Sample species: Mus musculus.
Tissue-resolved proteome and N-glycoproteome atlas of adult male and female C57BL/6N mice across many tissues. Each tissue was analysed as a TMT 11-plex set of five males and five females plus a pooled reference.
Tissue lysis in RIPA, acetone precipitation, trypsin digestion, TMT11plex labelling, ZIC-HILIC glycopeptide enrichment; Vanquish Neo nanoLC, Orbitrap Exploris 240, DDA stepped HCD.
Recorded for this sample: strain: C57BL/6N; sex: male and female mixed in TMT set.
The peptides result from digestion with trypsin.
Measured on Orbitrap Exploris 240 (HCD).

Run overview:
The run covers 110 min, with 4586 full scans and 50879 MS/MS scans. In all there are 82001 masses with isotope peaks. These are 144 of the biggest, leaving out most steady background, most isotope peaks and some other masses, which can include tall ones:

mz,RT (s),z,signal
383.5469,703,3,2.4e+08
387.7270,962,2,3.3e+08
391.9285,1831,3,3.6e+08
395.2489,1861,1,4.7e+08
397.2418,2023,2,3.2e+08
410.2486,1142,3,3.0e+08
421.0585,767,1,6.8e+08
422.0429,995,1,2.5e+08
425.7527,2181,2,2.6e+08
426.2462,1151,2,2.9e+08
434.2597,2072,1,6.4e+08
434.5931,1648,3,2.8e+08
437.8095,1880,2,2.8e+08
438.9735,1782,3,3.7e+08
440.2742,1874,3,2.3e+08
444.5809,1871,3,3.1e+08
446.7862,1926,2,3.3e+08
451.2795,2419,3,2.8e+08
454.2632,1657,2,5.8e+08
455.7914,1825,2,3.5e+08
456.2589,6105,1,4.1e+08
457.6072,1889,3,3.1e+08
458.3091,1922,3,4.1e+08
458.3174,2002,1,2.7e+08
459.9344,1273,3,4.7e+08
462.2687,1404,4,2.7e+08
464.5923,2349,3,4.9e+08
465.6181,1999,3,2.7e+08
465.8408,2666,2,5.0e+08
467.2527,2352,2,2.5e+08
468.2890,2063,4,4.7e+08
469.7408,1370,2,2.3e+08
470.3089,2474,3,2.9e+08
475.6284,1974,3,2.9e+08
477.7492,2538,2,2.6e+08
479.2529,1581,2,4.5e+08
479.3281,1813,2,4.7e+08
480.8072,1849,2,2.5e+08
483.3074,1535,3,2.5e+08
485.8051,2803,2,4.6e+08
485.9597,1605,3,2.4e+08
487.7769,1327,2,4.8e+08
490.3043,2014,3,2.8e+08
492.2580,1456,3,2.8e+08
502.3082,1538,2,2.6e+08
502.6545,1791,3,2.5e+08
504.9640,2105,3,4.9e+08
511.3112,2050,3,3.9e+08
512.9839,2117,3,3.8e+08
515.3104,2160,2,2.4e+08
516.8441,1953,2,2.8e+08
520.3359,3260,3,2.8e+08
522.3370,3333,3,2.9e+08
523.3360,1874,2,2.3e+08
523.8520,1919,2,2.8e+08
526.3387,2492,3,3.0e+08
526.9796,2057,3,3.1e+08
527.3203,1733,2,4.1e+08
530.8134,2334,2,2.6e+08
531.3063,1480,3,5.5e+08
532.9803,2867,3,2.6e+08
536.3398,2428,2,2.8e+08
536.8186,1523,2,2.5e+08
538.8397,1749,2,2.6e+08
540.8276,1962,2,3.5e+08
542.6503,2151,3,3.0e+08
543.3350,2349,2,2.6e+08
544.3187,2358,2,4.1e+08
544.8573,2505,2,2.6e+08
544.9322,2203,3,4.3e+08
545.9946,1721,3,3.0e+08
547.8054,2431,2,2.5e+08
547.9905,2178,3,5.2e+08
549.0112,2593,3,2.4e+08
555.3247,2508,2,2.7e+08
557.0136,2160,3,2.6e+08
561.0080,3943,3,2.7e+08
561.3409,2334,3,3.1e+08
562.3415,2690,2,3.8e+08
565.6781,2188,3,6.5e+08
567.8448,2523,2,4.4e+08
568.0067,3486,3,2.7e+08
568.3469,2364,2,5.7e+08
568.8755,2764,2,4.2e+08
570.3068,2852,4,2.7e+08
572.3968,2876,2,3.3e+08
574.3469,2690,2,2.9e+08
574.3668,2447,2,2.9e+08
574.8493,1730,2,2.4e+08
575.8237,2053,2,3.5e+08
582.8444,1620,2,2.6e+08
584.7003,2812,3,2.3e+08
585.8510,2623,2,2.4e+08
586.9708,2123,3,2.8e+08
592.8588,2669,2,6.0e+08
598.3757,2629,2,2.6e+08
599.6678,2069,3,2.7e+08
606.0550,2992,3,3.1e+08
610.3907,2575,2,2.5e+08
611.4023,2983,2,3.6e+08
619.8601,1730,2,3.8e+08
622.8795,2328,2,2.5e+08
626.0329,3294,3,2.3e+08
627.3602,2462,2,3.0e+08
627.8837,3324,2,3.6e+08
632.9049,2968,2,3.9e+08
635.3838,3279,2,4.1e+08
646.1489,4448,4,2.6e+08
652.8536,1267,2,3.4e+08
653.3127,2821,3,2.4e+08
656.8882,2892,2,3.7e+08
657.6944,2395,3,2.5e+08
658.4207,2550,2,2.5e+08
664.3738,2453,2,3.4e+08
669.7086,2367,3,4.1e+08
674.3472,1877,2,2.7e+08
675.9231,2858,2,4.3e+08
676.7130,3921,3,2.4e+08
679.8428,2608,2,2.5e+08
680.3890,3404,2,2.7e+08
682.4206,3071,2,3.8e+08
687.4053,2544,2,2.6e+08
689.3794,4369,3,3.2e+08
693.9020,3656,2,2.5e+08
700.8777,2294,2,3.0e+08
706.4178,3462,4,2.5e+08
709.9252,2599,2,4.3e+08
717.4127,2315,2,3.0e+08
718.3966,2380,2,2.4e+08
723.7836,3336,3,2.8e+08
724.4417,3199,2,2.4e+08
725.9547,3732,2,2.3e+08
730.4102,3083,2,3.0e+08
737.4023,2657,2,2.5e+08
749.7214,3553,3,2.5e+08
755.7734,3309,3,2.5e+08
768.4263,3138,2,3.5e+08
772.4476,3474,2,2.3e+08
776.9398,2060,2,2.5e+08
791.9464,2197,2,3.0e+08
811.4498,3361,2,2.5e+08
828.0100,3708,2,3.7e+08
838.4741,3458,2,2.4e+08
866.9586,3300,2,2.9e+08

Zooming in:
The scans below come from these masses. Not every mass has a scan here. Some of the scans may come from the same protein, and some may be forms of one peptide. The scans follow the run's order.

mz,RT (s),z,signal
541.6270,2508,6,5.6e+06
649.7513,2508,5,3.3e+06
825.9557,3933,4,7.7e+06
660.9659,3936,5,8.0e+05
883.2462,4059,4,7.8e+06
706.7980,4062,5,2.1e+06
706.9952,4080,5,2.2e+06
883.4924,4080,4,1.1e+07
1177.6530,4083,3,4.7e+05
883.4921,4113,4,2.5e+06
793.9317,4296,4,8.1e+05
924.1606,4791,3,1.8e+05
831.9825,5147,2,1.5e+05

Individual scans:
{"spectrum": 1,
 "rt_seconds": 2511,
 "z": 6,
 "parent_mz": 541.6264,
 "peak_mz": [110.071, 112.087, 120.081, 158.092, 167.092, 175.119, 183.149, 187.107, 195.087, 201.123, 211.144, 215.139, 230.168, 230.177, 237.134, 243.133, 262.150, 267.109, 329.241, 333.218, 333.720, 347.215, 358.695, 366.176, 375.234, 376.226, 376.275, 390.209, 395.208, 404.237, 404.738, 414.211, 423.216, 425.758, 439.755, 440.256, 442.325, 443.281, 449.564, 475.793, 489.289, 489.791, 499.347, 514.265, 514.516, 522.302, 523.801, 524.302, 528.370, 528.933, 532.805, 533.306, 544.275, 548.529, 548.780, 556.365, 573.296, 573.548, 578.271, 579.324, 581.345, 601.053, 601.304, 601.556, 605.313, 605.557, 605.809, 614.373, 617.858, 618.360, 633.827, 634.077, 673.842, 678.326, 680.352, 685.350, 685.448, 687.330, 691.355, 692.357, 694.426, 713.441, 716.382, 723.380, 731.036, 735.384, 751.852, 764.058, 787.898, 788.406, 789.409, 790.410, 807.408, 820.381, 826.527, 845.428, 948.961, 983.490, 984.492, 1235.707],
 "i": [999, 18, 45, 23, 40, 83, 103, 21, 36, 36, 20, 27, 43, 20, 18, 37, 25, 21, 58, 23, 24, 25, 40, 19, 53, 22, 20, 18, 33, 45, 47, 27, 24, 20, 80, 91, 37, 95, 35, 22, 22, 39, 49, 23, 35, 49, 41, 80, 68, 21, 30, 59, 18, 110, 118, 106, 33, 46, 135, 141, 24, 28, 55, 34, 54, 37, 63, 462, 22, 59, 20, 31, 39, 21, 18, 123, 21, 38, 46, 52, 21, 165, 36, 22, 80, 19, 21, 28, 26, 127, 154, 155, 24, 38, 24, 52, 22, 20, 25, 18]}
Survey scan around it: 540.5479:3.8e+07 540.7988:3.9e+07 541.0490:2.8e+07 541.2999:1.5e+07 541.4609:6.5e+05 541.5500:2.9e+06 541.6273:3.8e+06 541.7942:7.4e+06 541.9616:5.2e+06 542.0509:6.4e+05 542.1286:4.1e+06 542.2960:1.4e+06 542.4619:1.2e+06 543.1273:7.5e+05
Explained peaks:
175.12	y1+
262.15	y2+
375.23	y3+
522.30	y4+
579.32	y5+
716.38	y6+
358.70	y6++
845.43	y7+
423.22	y7++
687.33	y11++
751.85	y12++
820.38	y13++
685.35	y15+++
731.04	y16+++
764.06	y17+++
329.24	b1+
442.33	b2+
499.35	b3+
614.37	b4+
713.44	b5+
826.53	b6+
158.09	y1-NH3+
414.21	y7-H2O++
678.33	y11-H2O++
685.45	a5+
167.09	internal HG-CO
195.09	internal HG
201.12	internal IS
215.14	internal IE-CO
237.13	internal VH
243.13	internal IE
267.11	internal HE
366.18	internal EVH
110.07	H immonium
112.09	R-NH3 immonium
120.08	F immonium
230.17	whole tag
Possible peptides:
* [+229.1629]-VLGDVIEVHGK[+229.1629]HEERQDEHGFISR (99%)
Apparently also in the isolation window: [+229.1629]-VNIHGGAVSLGHPIGMSGAR (4+), giving y4+ 390.21, b2+ 443.28, b3+ 556.37, y6+ 578.27, y7+ 691.36, y8+ 788.41

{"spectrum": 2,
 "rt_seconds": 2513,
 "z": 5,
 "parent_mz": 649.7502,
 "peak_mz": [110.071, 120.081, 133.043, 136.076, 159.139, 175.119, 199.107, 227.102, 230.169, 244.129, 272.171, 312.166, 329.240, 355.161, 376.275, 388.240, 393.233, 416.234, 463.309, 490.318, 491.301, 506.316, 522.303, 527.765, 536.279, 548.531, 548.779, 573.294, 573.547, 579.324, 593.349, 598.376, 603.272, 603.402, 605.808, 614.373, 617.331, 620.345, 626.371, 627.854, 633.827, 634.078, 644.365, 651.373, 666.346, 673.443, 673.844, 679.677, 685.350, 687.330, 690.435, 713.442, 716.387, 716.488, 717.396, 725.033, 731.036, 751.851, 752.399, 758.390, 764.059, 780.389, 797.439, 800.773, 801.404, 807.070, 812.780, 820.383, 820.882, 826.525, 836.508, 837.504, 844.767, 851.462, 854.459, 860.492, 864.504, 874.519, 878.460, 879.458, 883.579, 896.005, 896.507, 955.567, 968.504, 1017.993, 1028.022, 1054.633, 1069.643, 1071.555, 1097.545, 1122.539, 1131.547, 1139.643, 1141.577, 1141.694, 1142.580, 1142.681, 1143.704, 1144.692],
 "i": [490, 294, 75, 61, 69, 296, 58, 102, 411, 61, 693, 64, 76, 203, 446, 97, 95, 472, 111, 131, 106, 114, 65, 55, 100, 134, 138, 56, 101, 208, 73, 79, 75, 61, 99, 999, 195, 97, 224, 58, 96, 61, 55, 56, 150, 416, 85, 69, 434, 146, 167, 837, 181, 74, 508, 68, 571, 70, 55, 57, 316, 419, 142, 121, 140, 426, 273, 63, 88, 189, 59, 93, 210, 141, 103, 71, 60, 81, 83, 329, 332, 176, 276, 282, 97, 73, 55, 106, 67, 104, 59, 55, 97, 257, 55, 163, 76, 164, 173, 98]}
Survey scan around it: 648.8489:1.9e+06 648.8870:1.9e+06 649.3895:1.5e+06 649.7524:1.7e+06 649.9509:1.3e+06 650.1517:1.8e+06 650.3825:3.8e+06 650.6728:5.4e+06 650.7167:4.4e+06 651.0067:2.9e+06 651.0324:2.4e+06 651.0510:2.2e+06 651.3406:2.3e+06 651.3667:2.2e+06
Same neutral mass as scan 1, at another charge and at about the same time. The peaks in common include scan 1's y5+, y6+, y11++, y12++, y13++, y15+++, y16+++ and y17+++.
Explained peaks:
175.12	y1+
522.30	y4+
579.32	y5+
716.39	y6+
687.33	y11++
751.85	y12++
820.38	y13++
666.35	y14+++
685.35	y15+++
731.04	y16+++
764.06	y17+++
807.07	y18+++
844.77	y19+++
329.24	b1+
614.37	b4+
713.44	b5+
826.53	b6+
955.57	b7+
1054.63	b8+
800.77	b17+++
110.07	H immonium
120.08	F immonium
230.17	whole tag
820.88	y13++ isotope
Possible peptides:
* [+229.1629]-VLGDVIEVHGK[+229.1629]HEERQDEHGFISR (99%)
Apparently also in the isolation window: [+229.1629]-YLC[+57.0215]NVPEQPEDK[+229.1629] (3+), giving y1+ 376.28, y2+ 491.30, b2+ 506.32, y3+ 620.35, y4+ 717.40, b4+ 780.39, b5+ 879.46, y7+ 1071.56

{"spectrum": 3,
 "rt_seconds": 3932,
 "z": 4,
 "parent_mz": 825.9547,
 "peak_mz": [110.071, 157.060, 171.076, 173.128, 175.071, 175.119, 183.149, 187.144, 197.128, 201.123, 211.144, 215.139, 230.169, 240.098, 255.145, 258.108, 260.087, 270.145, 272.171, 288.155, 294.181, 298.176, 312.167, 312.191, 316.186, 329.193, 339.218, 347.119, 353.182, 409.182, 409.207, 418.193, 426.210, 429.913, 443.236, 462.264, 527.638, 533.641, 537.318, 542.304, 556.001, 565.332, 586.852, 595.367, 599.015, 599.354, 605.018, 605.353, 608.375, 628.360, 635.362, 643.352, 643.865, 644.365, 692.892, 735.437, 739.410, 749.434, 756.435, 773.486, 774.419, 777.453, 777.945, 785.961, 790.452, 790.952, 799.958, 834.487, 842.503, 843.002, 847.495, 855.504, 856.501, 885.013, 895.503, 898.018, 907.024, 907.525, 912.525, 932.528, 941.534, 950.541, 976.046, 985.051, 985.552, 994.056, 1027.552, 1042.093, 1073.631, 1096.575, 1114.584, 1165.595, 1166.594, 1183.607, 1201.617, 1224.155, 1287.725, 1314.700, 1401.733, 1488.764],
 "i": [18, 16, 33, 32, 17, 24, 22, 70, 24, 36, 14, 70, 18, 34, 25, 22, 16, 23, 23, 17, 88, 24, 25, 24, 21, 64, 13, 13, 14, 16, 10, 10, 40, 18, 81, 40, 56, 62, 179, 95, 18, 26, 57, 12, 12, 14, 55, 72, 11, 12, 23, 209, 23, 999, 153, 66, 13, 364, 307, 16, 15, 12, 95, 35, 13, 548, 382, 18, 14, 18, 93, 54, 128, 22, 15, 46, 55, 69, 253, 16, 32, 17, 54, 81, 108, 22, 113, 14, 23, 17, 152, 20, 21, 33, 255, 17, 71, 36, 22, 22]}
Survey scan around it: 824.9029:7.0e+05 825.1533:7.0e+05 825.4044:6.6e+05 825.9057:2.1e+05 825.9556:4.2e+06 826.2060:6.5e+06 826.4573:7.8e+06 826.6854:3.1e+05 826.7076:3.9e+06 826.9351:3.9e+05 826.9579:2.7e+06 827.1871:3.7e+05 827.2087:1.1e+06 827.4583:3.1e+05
Explained peaks:
175.12	y1+
272.17	y2+
329.19	y3+
443.24	y4+
542.30	y5+
643.35	y6+
756.44	y7+
855.50	y8+
912.53	y9+
1027.55	y10+
1114.58	y11+
1201.62	y12+
1314.70	y13+
1401.73	y14+
1488.76	y15+
339.22	b3++
1073.63	b7+
537.32	b7++
586.85	b8++
1287.73	b9+
644.37	b9++
429.91	b9+++
692.89	b10++
462.26	b10+++
749.43	b11++
799.96	b12++
533.64	b12+++
856.50	b13++
907.02	b14++
605.02	b14+++
950.54	b15++
994.06	b16++
255.15	y2-NH3+
312.17	y3-NH3+
426.21	y4-NH3+
739.41	y7-NH3+
895.50	y9-NH3+
1096.58	y11-H2O+
1183.61	y12-H2O+
773.49	b4-NH3+
635.36	b9-H2O++
790.95	b12-H2O++
847.50	b13-H2O++
898.02	b14-H2O++
941.53	b15-H2O++
985.05	b16-H2O++
985.55	b16-NH3++
1042.09	b17-NH3++
157.06	internal SS-H2O
173.13	internal SL-CO
175.07	internal SS
183.15	internal IP-CO
187.14	internal LT-CO
197.13	internal LT-H2O
201.12	internal SL
211.14	internal IP
215.14	internal LT
260.09	internal SDG
270.15	internal SSL-H2O
288.16	internal SSL
294.18	internal PLT-H2O
298.18	internal TIT-H2O
312.19	internal PLT
316.19	internal TIT
347.12	internal SSDG
230.17	whole tag
605.35	b14+++ isotope
907.53	b14++ isotope
Possible peptides:
* [+229.1629]-KYRIPADVDPLTITSSLSSDGVLTVNGPR (99%)

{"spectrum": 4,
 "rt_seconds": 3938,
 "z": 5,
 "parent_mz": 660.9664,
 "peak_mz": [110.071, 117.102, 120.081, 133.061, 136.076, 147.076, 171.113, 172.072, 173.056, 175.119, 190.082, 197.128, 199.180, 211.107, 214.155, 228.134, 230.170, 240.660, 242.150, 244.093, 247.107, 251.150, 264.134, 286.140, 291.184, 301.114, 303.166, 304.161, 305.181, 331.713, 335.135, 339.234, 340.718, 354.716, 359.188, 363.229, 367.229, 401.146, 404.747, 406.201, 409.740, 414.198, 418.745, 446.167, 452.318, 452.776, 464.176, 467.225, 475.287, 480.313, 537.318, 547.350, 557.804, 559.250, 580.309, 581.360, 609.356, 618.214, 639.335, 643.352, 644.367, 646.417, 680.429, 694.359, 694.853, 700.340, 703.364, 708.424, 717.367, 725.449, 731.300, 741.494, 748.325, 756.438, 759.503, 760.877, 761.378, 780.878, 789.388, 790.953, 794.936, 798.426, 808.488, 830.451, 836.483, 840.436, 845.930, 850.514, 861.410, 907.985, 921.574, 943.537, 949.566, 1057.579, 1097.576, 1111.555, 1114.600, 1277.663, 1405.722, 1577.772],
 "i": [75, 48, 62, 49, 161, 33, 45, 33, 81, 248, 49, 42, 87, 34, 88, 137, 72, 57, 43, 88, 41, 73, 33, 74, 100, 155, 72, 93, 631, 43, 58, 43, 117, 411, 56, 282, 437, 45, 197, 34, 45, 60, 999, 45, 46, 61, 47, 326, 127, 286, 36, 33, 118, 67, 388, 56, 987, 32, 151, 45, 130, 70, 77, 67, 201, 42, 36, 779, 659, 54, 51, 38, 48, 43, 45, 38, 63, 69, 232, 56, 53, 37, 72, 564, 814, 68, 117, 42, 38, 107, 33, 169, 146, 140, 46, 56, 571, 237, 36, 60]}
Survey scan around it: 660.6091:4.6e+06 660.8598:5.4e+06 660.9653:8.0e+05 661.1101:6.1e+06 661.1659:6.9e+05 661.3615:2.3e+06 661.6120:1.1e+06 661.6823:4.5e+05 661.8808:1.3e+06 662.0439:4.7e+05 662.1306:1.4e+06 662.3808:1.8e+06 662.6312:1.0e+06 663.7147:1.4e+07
Explained peaks: nothing assigned
Possible peptides: no confident match

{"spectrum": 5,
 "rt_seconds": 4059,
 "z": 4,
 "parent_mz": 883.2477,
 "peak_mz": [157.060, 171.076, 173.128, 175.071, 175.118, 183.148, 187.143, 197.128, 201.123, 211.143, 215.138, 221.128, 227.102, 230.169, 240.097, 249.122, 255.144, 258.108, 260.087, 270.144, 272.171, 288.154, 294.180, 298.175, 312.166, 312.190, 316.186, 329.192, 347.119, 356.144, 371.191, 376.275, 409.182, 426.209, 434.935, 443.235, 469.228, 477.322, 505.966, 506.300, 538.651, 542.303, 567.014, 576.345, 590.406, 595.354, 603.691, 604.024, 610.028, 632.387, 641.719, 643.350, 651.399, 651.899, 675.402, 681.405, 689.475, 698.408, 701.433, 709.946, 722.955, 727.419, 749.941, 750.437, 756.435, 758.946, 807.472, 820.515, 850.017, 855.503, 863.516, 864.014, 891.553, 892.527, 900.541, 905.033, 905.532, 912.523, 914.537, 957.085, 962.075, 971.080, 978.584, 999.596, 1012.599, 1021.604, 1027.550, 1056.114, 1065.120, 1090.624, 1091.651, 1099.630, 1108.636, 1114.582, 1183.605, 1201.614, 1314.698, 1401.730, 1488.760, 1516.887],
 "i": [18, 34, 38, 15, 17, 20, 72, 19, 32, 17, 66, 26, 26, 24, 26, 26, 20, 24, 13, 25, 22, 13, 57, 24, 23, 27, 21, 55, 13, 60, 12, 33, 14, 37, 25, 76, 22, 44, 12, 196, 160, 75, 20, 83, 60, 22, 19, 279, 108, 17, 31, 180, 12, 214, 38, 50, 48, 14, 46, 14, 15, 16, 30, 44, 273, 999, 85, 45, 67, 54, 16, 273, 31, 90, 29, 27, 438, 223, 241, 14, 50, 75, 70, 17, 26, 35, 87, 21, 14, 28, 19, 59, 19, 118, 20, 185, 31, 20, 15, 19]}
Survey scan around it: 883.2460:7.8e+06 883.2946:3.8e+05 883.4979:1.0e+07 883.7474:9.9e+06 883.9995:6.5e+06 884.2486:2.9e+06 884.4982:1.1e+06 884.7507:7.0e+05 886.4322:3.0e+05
Relative to scan 3, the neutral mass is about 229.17 Da heavier. Recurring here: that scan's y8+, y9+, y10+, y11+, y12+, y13+, y14+ and y15+. Moved by the same mass, divided by the ion's charge: that scan's b7++ to 651.90, b8++ to 701.43, b9+ to 1516.89, b9++ to 758.95, b9+++ to 506.30.
Explained peaks:
175.12	y1+
272.17	y2+
329.19	y3+
443.24	y4+
542.30	y5+
643.35	y6+
756.44	y7+
855.50	y8+
912.52	y9+
1027.55	y10+
1114.58	y11+
1201.61	y12+
1314.70	y13+
1401.73	y14+
1488.76	y15+
651.90	b7++
434.94	b7+++
701.43	b8++
1516.89	b9+
758.95	b9++
506.30	b9+++
807.47	b10++
538.65	b10+++
864.01	b11++
576.35	b11+++
914.54	b12++
610.03	b12+++
971.08	b13++
1021.60	b14++
681.41	b14+++
1065.12	b15++
1108.64	b16++
255.14	y2-NH3+
312.17	y3-NH3+
426.21	y4-NH3+
1183.61	y12-H2O+
749.94	b9-H2O++
750.44	b9-NH3++
905.53	b12-H2O++
962.08	b13-H2O++
1012.60	b14-H2O++
1056.11	b15-H2O++
1099.63	b16-H2O++
157.06	internal SS-H2O
173.13	internal SL-CO
175.07	internal SS
183.15	internal IP-CO
187.14	internal LT-CO
197.13	internal LT-H2O
201.12	internal SL
211.14	internal IP
215.14	internal LT
260.09	internal SDG
270.14	internal SSL-H2O
288.15	internal SSL
294.18	internal PLT-H2O
298.18	internal TIT-H2O
312.19	internal PLT
316.19	internal TIT
347.12	internal SSDG
230.17	whole tag
Possible peptides:
* [+229.1629]-K[+229.1629]YRIPADVDPLTITSSLSSDGVLTVNGPR (99%)

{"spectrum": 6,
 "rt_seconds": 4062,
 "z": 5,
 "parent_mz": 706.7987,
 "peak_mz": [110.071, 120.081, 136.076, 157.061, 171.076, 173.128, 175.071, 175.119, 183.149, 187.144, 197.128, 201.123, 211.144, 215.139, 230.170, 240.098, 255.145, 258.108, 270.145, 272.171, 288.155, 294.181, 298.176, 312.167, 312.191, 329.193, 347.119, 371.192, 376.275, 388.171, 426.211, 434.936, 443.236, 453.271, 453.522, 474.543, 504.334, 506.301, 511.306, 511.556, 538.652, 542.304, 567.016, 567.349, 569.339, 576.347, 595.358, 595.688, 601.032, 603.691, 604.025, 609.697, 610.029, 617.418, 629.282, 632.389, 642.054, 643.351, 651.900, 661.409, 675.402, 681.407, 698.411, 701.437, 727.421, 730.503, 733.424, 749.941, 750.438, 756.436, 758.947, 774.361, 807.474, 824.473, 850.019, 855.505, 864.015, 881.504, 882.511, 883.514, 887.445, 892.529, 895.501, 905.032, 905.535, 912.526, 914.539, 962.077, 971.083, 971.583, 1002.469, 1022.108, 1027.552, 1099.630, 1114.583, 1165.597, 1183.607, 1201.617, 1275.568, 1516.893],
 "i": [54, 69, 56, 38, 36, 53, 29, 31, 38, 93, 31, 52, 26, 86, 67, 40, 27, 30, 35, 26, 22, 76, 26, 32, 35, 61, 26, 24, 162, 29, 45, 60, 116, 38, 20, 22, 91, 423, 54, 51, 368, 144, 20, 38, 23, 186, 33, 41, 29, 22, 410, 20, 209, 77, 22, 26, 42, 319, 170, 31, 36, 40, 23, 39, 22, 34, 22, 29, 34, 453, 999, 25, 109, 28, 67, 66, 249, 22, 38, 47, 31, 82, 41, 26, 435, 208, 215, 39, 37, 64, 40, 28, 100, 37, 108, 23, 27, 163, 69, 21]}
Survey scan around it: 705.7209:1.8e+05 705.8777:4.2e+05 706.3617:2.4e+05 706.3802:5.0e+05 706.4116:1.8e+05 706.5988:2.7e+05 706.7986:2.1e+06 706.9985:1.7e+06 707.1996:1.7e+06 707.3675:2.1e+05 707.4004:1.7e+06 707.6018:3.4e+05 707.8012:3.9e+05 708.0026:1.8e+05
The same neutral mass as scan 5, in a different charge state and at about the same time. The peaks in common include that scan's y5+, y6+, y7+, y8+, y9+, y10+, y11+ and y12+.
Explained peaks:
175.12	y1+
272.17	y2+
329.19	y3+
443.24	y4+
542.30	y5+
643.35	y6+
756.44	y7+
855.51	y8+
912.53	y9+
1027.55	y10+
1114.58	y11+
1201.62	y12+
651.90	b7++
434.94	b7+++
701.44	b8++
1516.89	b9+
758.95	b9++
506.30	b9+++
807.47	b10++
538.65	b10+++
864.02	b11++
576.35	b11+++
914.54	b12++
610.03	b12+++
971.08	b13++
681.41	b14+++
255.15	y2-NH3+
312.17	y3-NH3+
426.21	y4-NH3+
895.50	y9-NH3+
1183.61	y12-H2O+
749.94	b9-H2O++
750.44	b9-NH3++
905.54	b12-H2O++
962.08	b13-H2O++
1099.63	b16-H2O++
157.06	internal SS-H2O
173.13	internal SL-CO
175.07	internal SS
183.15	internal IP-CO
187.14	internal LT-CO
197.13	internal LT-H2O
201.12	internal SL
211.14	internal IP
215.14	internal LT
270.15	internal SSL-H2O
288.16	internal SSL
294.18	internal PLT-H2O
312.19	internal PLT
347.12	internal SSDG
136.08	Y immonium
230.17	whole tag
971.58	b13++ isotope
Possible peptides:
* [+229.1629]-K[+229.1629]YRIPADVDPLTITSSLSSDGVLTVNGPR (99%)

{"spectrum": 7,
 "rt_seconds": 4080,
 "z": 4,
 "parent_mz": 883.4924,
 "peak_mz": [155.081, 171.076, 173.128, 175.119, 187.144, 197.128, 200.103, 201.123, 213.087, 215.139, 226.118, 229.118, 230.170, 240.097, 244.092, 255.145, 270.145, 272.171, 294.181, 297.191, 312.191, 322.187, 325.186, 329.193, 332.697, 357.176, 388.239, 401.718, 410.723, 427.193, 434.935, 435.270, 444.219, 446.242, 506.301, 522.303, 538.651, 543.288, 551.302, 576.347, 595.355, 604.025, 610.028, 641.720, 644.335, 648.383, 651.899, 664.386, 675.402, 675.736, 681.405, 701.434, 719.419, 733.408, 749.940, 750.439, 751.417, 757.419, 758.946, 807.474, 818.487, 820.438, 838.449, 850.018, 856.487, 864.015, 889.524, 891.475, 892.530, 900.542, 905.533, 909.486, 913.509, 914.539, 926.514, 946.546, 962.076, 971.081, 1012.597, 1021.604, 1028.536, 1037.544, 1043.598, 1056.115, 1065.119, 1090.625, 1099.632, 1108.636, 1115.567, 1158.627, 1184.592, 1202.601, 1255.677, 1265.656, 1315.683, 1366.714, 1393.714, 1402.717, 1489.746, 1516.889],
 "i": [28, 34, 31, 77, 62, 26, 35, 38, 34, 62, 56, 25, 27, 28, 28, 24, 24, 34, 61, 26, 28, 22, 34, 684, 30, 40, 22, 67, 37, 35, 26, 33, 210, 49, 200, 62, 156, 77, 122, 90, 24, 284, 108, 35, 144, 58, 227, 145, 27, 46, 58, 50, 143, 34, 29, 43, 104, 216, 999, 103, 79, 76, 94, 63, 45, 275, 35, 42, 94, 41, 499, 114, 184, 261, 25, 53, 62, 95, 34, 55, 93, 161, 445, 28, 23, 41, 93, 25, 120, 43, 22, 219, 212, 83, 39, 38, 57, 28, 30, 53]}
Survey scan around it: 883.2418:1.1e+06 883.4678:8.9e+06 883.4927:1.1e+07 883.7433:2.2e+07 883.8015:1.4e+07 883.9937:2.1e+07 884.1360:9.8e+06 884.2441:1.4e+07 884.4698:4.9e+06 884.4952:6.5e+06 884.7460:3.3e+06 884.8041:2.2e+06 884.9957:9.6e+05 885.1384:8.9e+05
Compared with scan 5, this peptide measures about 0.98 Da heavier. The peaks in common include that scan's b13++, b14++, b14+++, b15++, b16++, y1+, y2+ and y3+. Shifted by that mass: that scan's y4+ to 444.22, y5+ to 543.29, y6+ to 644.34, y7+ to 757.42, y8+ to 856.49.
Explained peaks:
175.12	y1+
272.17	y2+
329.19	y3+
444.22	y4+
543.29	y5+
644.34	y6+
757.42	y7+
856.49	y8+
913.51	y9+
1028.54	y10+
1115.57	y11+
1202.60	y12+
1315.68	y13+
1402.72	y14+
1489.75	y15+
651.90	b7++
434.94	b7+++
701.43	b8++
1516.89	b9+
758.95	b9++
506.30	b9+++
807.47	b10++
538.65	b10+++
864.02	b11++
576.35	b11+++
914.54	b12++
610.03	b12+++
971.08	b13++
1021.60	b14++
681.41	b14+++
1065.12	b15++
1108.64	b16++
255.15	y2-NH3+
427.19	y4-NH3+
1184.59	y12-H2O+
749.94	b9-H2O++
750.44	b9-NH3++
905.53	b12-H2O++
962.08	b13-H2O++
1012.60	b14-H2O++
1056.12	b15-H2O++
1099.63	b16-H2O++
155.08	internal GP
173.13	internal SL-CO
187.14	internal LT-CO
197.13	internal LT-H2O
201.12	internal SL
213.09	internal DP
215.14	internal LT
294.18	internal PLT-H2O
312.19	internal PLT
230.17	whole tag
435.27	b7+++ isotope
Possible peptides:
* [+229.1629]-K[+229.1629]YRIPADVDPLTITSSLSSDGVLTVN[+0.9840]GPR (99%)

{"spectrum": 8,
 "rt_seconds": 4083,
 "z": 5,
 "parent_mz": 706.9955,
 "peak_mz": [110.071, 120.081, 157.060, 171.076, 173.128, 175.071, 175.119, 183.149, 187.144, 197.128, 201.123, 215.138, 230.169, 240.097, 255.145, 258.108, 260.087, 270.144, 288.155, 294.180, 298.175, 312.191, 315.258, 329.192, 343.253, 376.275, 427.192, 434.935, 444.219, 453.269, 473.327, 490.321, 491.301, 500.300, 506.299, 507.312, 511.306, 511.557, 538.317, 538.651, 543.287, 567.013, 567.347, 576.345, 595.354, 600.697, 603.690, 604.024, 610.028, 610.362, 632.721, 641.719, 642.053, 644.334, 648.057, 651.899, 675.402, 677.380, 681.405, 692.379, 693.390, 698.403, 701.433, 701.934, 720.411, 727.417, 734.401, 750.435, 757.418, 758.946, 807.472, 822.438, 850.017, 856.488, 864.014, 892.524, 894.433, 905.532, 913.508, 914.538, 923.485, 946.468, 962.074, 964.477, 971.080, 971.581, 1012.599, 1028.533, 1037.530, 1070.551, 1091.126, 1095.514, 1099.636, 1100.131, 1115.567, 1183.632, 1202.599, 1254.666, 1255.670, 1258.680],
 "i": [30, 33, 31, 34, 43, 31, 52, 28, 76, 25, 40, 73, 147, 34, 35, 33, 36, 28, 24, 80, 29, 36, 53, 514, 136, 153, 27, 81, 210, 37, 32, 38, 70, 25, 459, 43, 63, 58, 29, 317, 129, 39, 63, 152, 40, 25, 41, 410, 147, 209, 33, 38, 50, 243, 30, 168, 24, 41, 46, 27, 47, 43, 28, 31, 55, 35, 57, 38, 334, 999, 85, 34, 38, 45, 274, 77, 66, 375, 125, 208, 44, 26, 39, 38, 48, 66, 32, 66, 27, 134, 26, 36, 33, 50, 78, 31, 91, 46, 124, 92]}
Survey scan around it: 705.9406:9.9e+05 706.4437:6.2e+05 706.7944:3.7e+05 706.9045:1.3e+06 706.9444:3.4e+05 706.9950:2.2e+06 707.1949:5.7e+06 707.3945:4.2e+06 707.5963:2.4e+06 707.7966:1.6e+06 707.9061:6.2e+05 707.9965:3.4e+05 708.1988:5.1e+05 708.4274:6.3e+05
Same neutral mass as scan 7, in a different charge state and at about the same time. Recurring here: that scan's y5+, y6+, y7+, y8+, y9+, y10+, y11+ and y12+.
Explained peaks:
175.12	y1+
329.19	y3+
444.22	y4+
543.29	y5+
644.33	y6+
757.42	y7+
856.49	y8+
913.51	y9+
1028.53	y10+
1115.57	y11+
1202.60	y12+
651.90	b7++
434.94	b7+++
701.43	b8++
758.95	b9++
506.30	b9+++
807.47	b10++
538.65	b10+++
864.01	b11++
576.35	b11+++
914.54	b12++
610.03	b12+++
971.08	b13++
681.41	b14+++
255.15	y2-NH3+
427.19	y4-NH3+
750.44	b9-NH3++
905.53	b12-H2O++
962.07	b13-H2O++
1012.60	b14-H2O++
1099.64	b16-H2O++
1100.13	b16-NH3++
157.06	internal SS-H2O
173.13	internal SL-CO
175.07	internal SS
187.14	internal LT-CO
197.13	internal LT-H2O
201.12	internal SL
215.14	internal LT
260.09	internal SDG
270.14	internal SSL-H2O
288.16	internal SSL
294.18	internal PLT-H2O
312.19	internal PLT
230.17	whole tag
610.36	b12+++ isotope
701.93	b8++ isotope
971.58	b13++ isotope
Possible peptides:
* [+229.1629]-K[+229.1629]YRIPADVDPLTITSSLSSDGVLTVN[+0.9840]GPR (99%)

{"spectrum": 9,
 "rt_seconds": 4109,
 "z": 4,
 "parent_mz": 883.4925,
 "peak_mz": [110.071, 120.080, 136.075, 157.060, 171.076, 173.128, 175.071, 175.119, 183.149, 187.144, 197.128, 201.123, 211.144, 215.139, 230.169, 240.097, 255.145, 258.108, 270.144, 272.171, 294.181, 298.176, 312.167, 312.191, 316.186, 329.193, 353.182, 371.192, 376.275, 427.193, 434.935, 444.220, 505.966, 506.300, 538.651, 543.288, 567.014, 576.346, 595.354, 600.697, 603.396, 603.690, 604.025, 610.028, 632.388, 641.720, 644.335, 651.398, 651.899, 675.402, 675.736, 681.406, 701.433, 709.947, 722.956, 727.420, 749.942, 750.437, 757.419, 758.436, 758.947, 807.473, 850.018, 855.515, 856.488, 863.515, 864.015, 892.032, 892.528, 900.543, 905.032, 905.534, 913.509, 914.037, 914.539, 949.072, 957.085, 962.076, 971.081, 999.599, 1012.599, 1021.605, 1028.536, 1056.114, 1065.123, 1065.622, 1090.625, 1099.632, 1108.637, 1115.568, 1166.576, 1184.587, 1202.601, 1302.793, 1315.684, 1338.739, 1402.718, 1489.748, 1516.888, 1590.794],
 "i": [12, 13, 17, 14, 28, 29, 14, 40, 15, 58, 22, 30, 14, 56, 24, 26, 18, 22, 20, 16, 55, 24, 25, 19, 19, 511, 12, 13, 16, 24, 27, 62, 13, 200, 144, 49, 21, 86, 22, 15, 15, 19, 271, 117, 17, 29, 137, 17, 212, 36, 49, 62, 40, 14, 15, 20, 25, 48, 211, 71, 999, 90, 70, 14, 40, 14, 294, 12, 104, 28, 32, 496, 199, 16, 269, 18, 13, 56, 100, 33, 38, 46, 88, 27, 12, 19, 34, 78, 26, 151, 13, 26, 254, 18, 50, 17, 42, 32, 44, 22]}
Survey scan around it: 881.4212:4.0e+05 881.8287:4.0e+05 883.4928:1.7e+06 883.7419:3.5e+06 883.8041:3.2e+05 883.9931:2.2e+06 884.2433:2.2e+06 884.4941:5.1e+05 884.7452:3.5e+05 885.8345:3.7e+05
The same neutral mass as scan 8, in a different charge state and at about the same time. The peaks in common include that scan's y5+, y6+, y7+, y8+, y9+, y10+, y11+ and y12+.
Explained peaks:
175.12	y1+
272.17	y2+
329.19	y3+
444.22	y4+
543.29	y5+
644.34	y6+
757.42	y7+
856.49	y8+
913.51	y9+
1028.54	y10+
1115.57	y11+
1202.60	y12+
1315.68	y13+
1402.72	y14+
1489.75	y15+
1590.79	y16+
1302.79	b7+
651.90	b7++
434.94	b7+++
701.43	b8++
1516.89	b9+
758.95	b9++
506.30	b9+++
807.47	b10++
538.65	b10+++
864.02	b11++
576.35	b11+++
914.54	b12++
610.03	b12+++
971.08	b13++
1021.61	b14++
681.41	b14+++
1065.12	b15++
1108.64	b16++
255.15	y2-NH3+
312.17	y3-NH3+
427.19	y4-NH3+
1184.59	y12-H2O+
749.94	b9-H2O++
750.44	b9-NH3++
905.53	b12-H2O++
962.08	b13-H2O++
1012.60	b14-H2O++
1056.11	b15-H2O++
1099.63	b16-H2O++
157.06	internal SS-H2O
173.13	internal SL-CO
175.07	internal SS
183.15	internal IP-CO
187.14	internal LT-CO
197.13	internal LT-H2O
201.12	internal SL
211.14	internal IP
215.14	internal LT
294.18	internal PLT-H2O
298.18	internal TIT-H2O
312.19	internal PLT
316.19	internal TIT
136.08	Y immonium
230.17	whole tag
1065.62	b15++ isotope
Possible peptides:
* [+229.1629]-K[+229.1629]YRIPADVDPLTITSSLSSDGVLTVN[+0.9840]GPR (99%)

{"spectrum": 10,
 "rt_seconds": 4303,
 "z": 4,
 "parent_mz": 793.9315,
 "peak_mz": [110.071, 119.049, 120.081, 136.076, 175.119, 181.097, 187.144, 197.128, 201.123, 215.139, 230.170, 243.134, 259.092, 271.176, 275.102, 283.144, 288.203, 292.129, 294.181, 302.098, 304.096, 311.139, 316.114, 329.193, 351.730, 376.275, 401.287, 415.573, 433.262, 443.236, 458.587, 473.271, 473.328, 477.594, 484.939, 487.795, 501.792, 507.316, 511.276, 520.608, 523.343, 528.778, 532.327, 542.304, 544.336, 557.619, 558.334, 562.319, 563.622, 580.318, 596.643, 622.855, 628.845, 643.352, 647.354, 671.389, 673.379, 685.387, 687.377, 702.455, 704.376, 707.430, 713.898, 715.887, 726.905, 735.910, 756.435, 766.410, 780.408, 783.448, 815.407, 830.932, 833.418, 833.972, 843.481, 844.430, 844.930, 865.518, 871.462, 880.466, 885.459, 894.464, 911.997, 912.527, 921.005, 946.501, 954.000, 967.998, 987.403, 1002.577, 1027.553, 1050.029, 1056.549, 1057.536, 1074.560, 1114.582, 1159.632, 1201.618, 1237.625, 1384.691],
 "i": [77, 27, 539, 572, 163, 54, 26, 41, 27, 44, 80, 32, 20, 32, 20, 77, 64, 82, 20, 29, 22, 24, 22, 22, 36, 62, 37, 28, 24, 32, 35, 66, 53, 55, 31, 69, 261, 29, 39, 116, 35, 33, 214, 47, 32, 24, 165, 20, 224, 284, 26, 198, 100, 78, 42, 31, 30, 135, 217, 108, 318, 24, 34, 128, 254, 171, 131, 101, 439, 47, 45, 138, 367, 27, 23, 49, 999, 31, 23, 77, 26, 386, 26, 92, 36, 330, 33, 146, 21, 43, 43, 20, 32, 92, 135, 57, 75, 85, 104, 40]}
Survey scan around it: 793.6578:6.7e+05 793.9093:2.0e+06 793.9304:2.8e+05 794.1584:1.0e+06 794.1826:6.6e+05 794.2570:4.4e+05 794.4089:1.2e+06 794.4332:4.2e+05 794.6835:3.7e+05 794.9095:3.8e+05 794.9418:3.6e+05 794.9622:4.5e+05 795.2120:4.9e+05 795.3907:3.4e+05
Compared with scan 3, the neutral mass is about 128.09 Da lighter. Shared peaks include scan 3's y4+, y5+, y6+, y7+, y9+, y10+, y11+ and y12+. Moved by the same mass, divided by the ion's charge: scan 3's b7++ to 473.27 (b6++ here), b9+ to 1159.63 (b8+ here), b9++ to 580.32 (b8++ here), b10++ to 628.85 (b9++ here), b11++ to 685.39 (b10++ here).
Explained peaks:
175.12	y1+
329.19	y3+
443.24	y4+
542.30	y5+
643.35	y6+
756.44	y7+
912.53	y9+
1027.55	y10+
1114.58	y11+
1201.62	y12+
473.27	b6++
1159.63	b8+
580.32	b8++
628.85	b9++
685.39	b10++
735.91	b11++
1056.55	y21-NH3++
726.91	b11-H2O++
783.45	b12-H2O++
833.97	b13-H2O++
921.01	b15-H2O++
136.08	Y immonium
230.17	whole tag
Possible peptides:
* [+229.1629]-YRIPADVDPLTITSSLSSDGVLTVNGPR (99%)
Apparently also in the isolation window: [+229.1629]-K[+229.1629]DYHIEEGEEVFYQLEGDMILR (4+), giving y2+ 288.20, y3+ 401.29, y4+ 532.33, y5+ 647.35, b2+ 702.46, y6+ 704.38, y7+ 833.42, b3+ 865.52, y8+ 946.50, b4+ 1002.58, y9+ 1074.56, y10+ 1237.63, y11+ 1384.69

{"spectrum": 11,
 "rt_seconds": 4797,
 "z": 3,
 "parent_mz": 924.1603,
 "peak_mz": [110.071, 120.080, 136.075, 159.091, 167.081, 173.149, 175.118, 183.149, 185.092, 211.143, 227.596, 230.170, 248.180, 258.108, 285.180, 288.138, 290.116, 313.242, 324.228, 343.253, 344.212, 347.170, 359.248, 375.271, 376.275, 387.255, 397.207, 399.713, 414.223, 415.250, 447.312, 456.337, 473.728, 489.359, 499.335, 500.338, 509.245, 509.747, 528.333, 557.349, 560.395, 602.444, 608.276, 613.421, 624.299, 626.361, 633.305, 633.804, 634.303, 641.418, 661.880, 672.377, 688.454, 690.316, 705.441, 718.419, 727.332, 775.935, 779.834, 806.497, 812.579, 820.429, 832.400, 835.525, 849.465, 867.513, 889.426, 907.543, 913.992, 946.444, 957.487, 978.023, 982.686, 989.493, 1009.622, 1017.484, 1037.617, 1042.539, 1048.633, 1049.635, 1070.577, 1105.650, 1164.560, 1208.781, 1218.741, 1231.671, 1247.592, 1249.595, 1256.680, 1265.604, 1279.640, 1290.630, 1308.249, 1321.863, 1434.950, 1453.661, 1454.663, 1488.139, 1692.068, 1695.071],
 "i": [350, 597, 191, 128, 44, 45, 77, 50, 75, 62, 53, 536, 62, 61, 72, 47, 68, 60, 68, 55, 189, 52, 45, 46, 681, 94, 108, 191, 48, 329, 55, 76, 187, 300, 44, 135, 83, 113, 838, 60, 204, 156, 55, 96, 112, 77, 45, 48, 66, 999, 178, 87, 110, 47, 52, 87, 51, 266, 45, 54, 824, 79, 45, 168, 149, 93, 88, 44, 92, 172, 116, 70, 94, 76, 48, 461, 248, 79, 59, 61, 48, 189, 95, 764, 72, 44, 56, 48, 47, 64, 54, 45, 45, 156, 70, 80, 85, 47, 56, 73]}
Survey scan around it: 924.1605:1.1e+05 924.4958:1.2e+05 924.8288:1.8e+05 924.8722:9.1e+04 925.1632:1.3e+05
Explained peaks:
376.28	y1+
489.36	y2+
560.40	y3+
688.45	y4+
835.53	y5+
1048.63	y8+
1105.65	y9+
1218.74	y10+
343.25	b1+
557.35	b3+
672.38	b4+
832.40	b5+
889.43	b6+
946.44	b7+
1017.48	b8+
1164.56	b9+
1265.60	b10+
1453.66	b12+
359.25	y1-NH3+
1247.59	b10-H2O+
989.49	a8+
288.14	internal MGV
290.12	internal TMG
347.17	internal FQA
120.08	F immonium
230.17	whole tag
1049.64	y8+ isotope
1454.66	b12+ isotope
Possible peptides:
* [+229.1629]-IVDDC[+57.0215]GGAFTMGVIGGGVFQAIK[+229.1629] (99%)
Apparently also in the isolation window: [+229.1629]-NALLPEGIPLLLK[+229.1629] (2+), giving b2+ 415.25, b3+ 528.33, y3+ 602.44, b4+ 641.42, y5+ 812.58, b6+ 867.51, y7+ 982.69, b8+ 1037.62, y9+ 1208.78, y10+ 1321.86, y11+ 1434.95

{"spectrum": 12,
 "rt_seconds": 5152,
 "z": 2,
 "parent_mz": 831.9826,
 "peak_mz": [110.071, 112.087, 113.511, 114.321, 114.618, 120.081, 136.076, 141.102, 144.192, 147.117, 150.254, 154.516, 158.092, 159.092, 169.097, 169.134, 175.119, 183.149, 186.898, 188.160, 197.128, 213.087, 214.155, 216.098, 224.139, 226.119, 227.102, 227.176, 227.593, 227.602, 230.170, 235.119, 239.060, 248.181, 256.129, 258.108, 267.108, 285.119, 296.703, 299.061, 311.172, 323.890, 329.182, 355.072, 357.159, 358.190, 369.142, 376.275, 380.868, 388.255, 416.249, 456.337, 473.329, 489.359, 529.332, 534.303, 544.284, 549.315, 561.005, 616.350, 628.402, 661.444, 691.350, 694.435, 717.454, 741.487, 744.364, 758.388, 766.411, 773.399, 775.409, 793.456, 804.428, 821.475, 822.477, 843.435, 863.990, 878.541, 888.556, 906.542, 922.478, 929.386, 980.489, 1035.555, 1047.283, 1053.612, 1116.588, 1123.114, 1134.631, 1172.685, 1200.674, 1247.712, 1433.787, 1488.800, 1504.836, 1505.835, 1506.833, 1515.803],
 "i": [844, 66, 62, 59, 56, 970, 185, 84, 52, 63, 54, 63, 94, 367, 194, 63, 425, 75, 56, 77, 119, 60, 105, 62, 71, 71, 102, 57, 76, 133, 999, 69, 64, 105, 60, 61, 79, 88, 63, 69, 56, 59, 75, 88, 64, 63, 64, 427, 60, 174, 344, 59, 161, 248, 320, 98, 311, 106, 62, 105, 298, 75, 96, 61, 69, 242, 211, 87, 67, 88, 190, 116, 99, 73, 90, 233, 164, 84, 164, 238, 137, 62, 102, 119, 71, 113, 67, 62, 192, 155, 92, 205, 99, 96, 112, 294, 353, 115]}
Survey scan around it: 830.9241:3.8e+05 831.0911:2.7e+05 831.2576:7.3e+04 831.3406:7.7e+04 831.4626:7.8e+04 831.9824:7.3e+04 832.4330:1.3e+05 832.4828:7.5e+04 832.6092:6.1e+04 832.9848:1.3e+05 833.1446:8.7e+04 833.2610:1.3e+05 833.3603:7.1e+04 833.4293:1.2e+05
Explained peaks:
175.12	y1+
549.32	y5+
775.41	y7+
922.48	y8+
1035.56	y9+
1134.63	y10+
1247.71	y11+
416.25	b1+
529.33	b2+
628.40	b3+
741.49	b4+
888.56	b5+
158.09	y1-NH3+
758.39	y7-NH3+
388.26	a1+
112.09	R-NH3 immonium
120.08	F immonium
159.09	W immonium
230.17	whole tag
Possible peptides:
* [+229.1629]-WIVLFPEGGFLR (99%)

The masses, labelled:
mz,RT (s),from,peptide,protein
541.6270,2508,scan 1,[+229.1629]-VLGDVIEVHGK[+229.1629]HEERQDEHGFISR,Cryab
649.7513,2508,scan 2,[+229.1629]-VLGDVIEVHGK[+229.1629]HEERQDEHGFISR,Cryab
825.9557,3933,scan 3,[+229.1629]-KYRIPADVDPLTITSSLSSDGVLTVNGPR,Cryab
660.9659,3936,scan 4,unknown,-
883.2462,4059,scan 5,[+229.1629]-K[+229.1629]YRIPADVDPLTITSSLSSDGVLTVNGPR,Cryab
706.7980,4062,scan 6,[+229.1629]-K[+229.1629]YRIPADVDPLTITSSLSSDGVLTVNGPR,Cryab
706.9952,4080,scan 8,[+229.1629]-K[+229.1629]YRIPADVDPLTITSSLSSDGVLTVN[+0.9840]GPR,Cryab
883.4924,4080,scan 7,[+229.1629]-K[+229.1629]YRIPADVDPLTITSSLSSDGVLTVN[+0.9840]GPR,Cryab
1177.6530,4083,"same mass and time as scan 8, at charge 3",[+229.1629]-K[+229.1629]YRIPADVDPLTITSSLSSDGVLTVN[+0.9840]GPR,Cryab
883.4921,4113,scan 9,[+229.1629]-K[+229.1629]YRIPADVDPLTITSSLSSDGVLTVN[+0.9840]GPR,Cryab
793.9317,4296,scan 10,[+229.1629]-YRIPADVDPLTITSSLSSDGVLTVNGPR,Cryab
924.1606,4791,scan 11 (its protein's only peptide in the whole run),[+229.1629]-IVDDC[+57.0215]GGAFTMGVIGGGVFQAIK[+229.1629],Timm17b (rests on one peptide)
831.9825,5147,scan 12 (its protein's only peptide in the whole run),[+229.1629]-WIVLFPEGGFLR,Lpgat1 (rests on one peptide)

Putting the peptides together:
- Scans 1, 2, 3, 5, 6, 7, 8, 9 and 10: 3 peptides of Alpha-crystallin B chain (Cryab, P23927). These scans cover residues 93-116 and 121-149 of its 175 residues.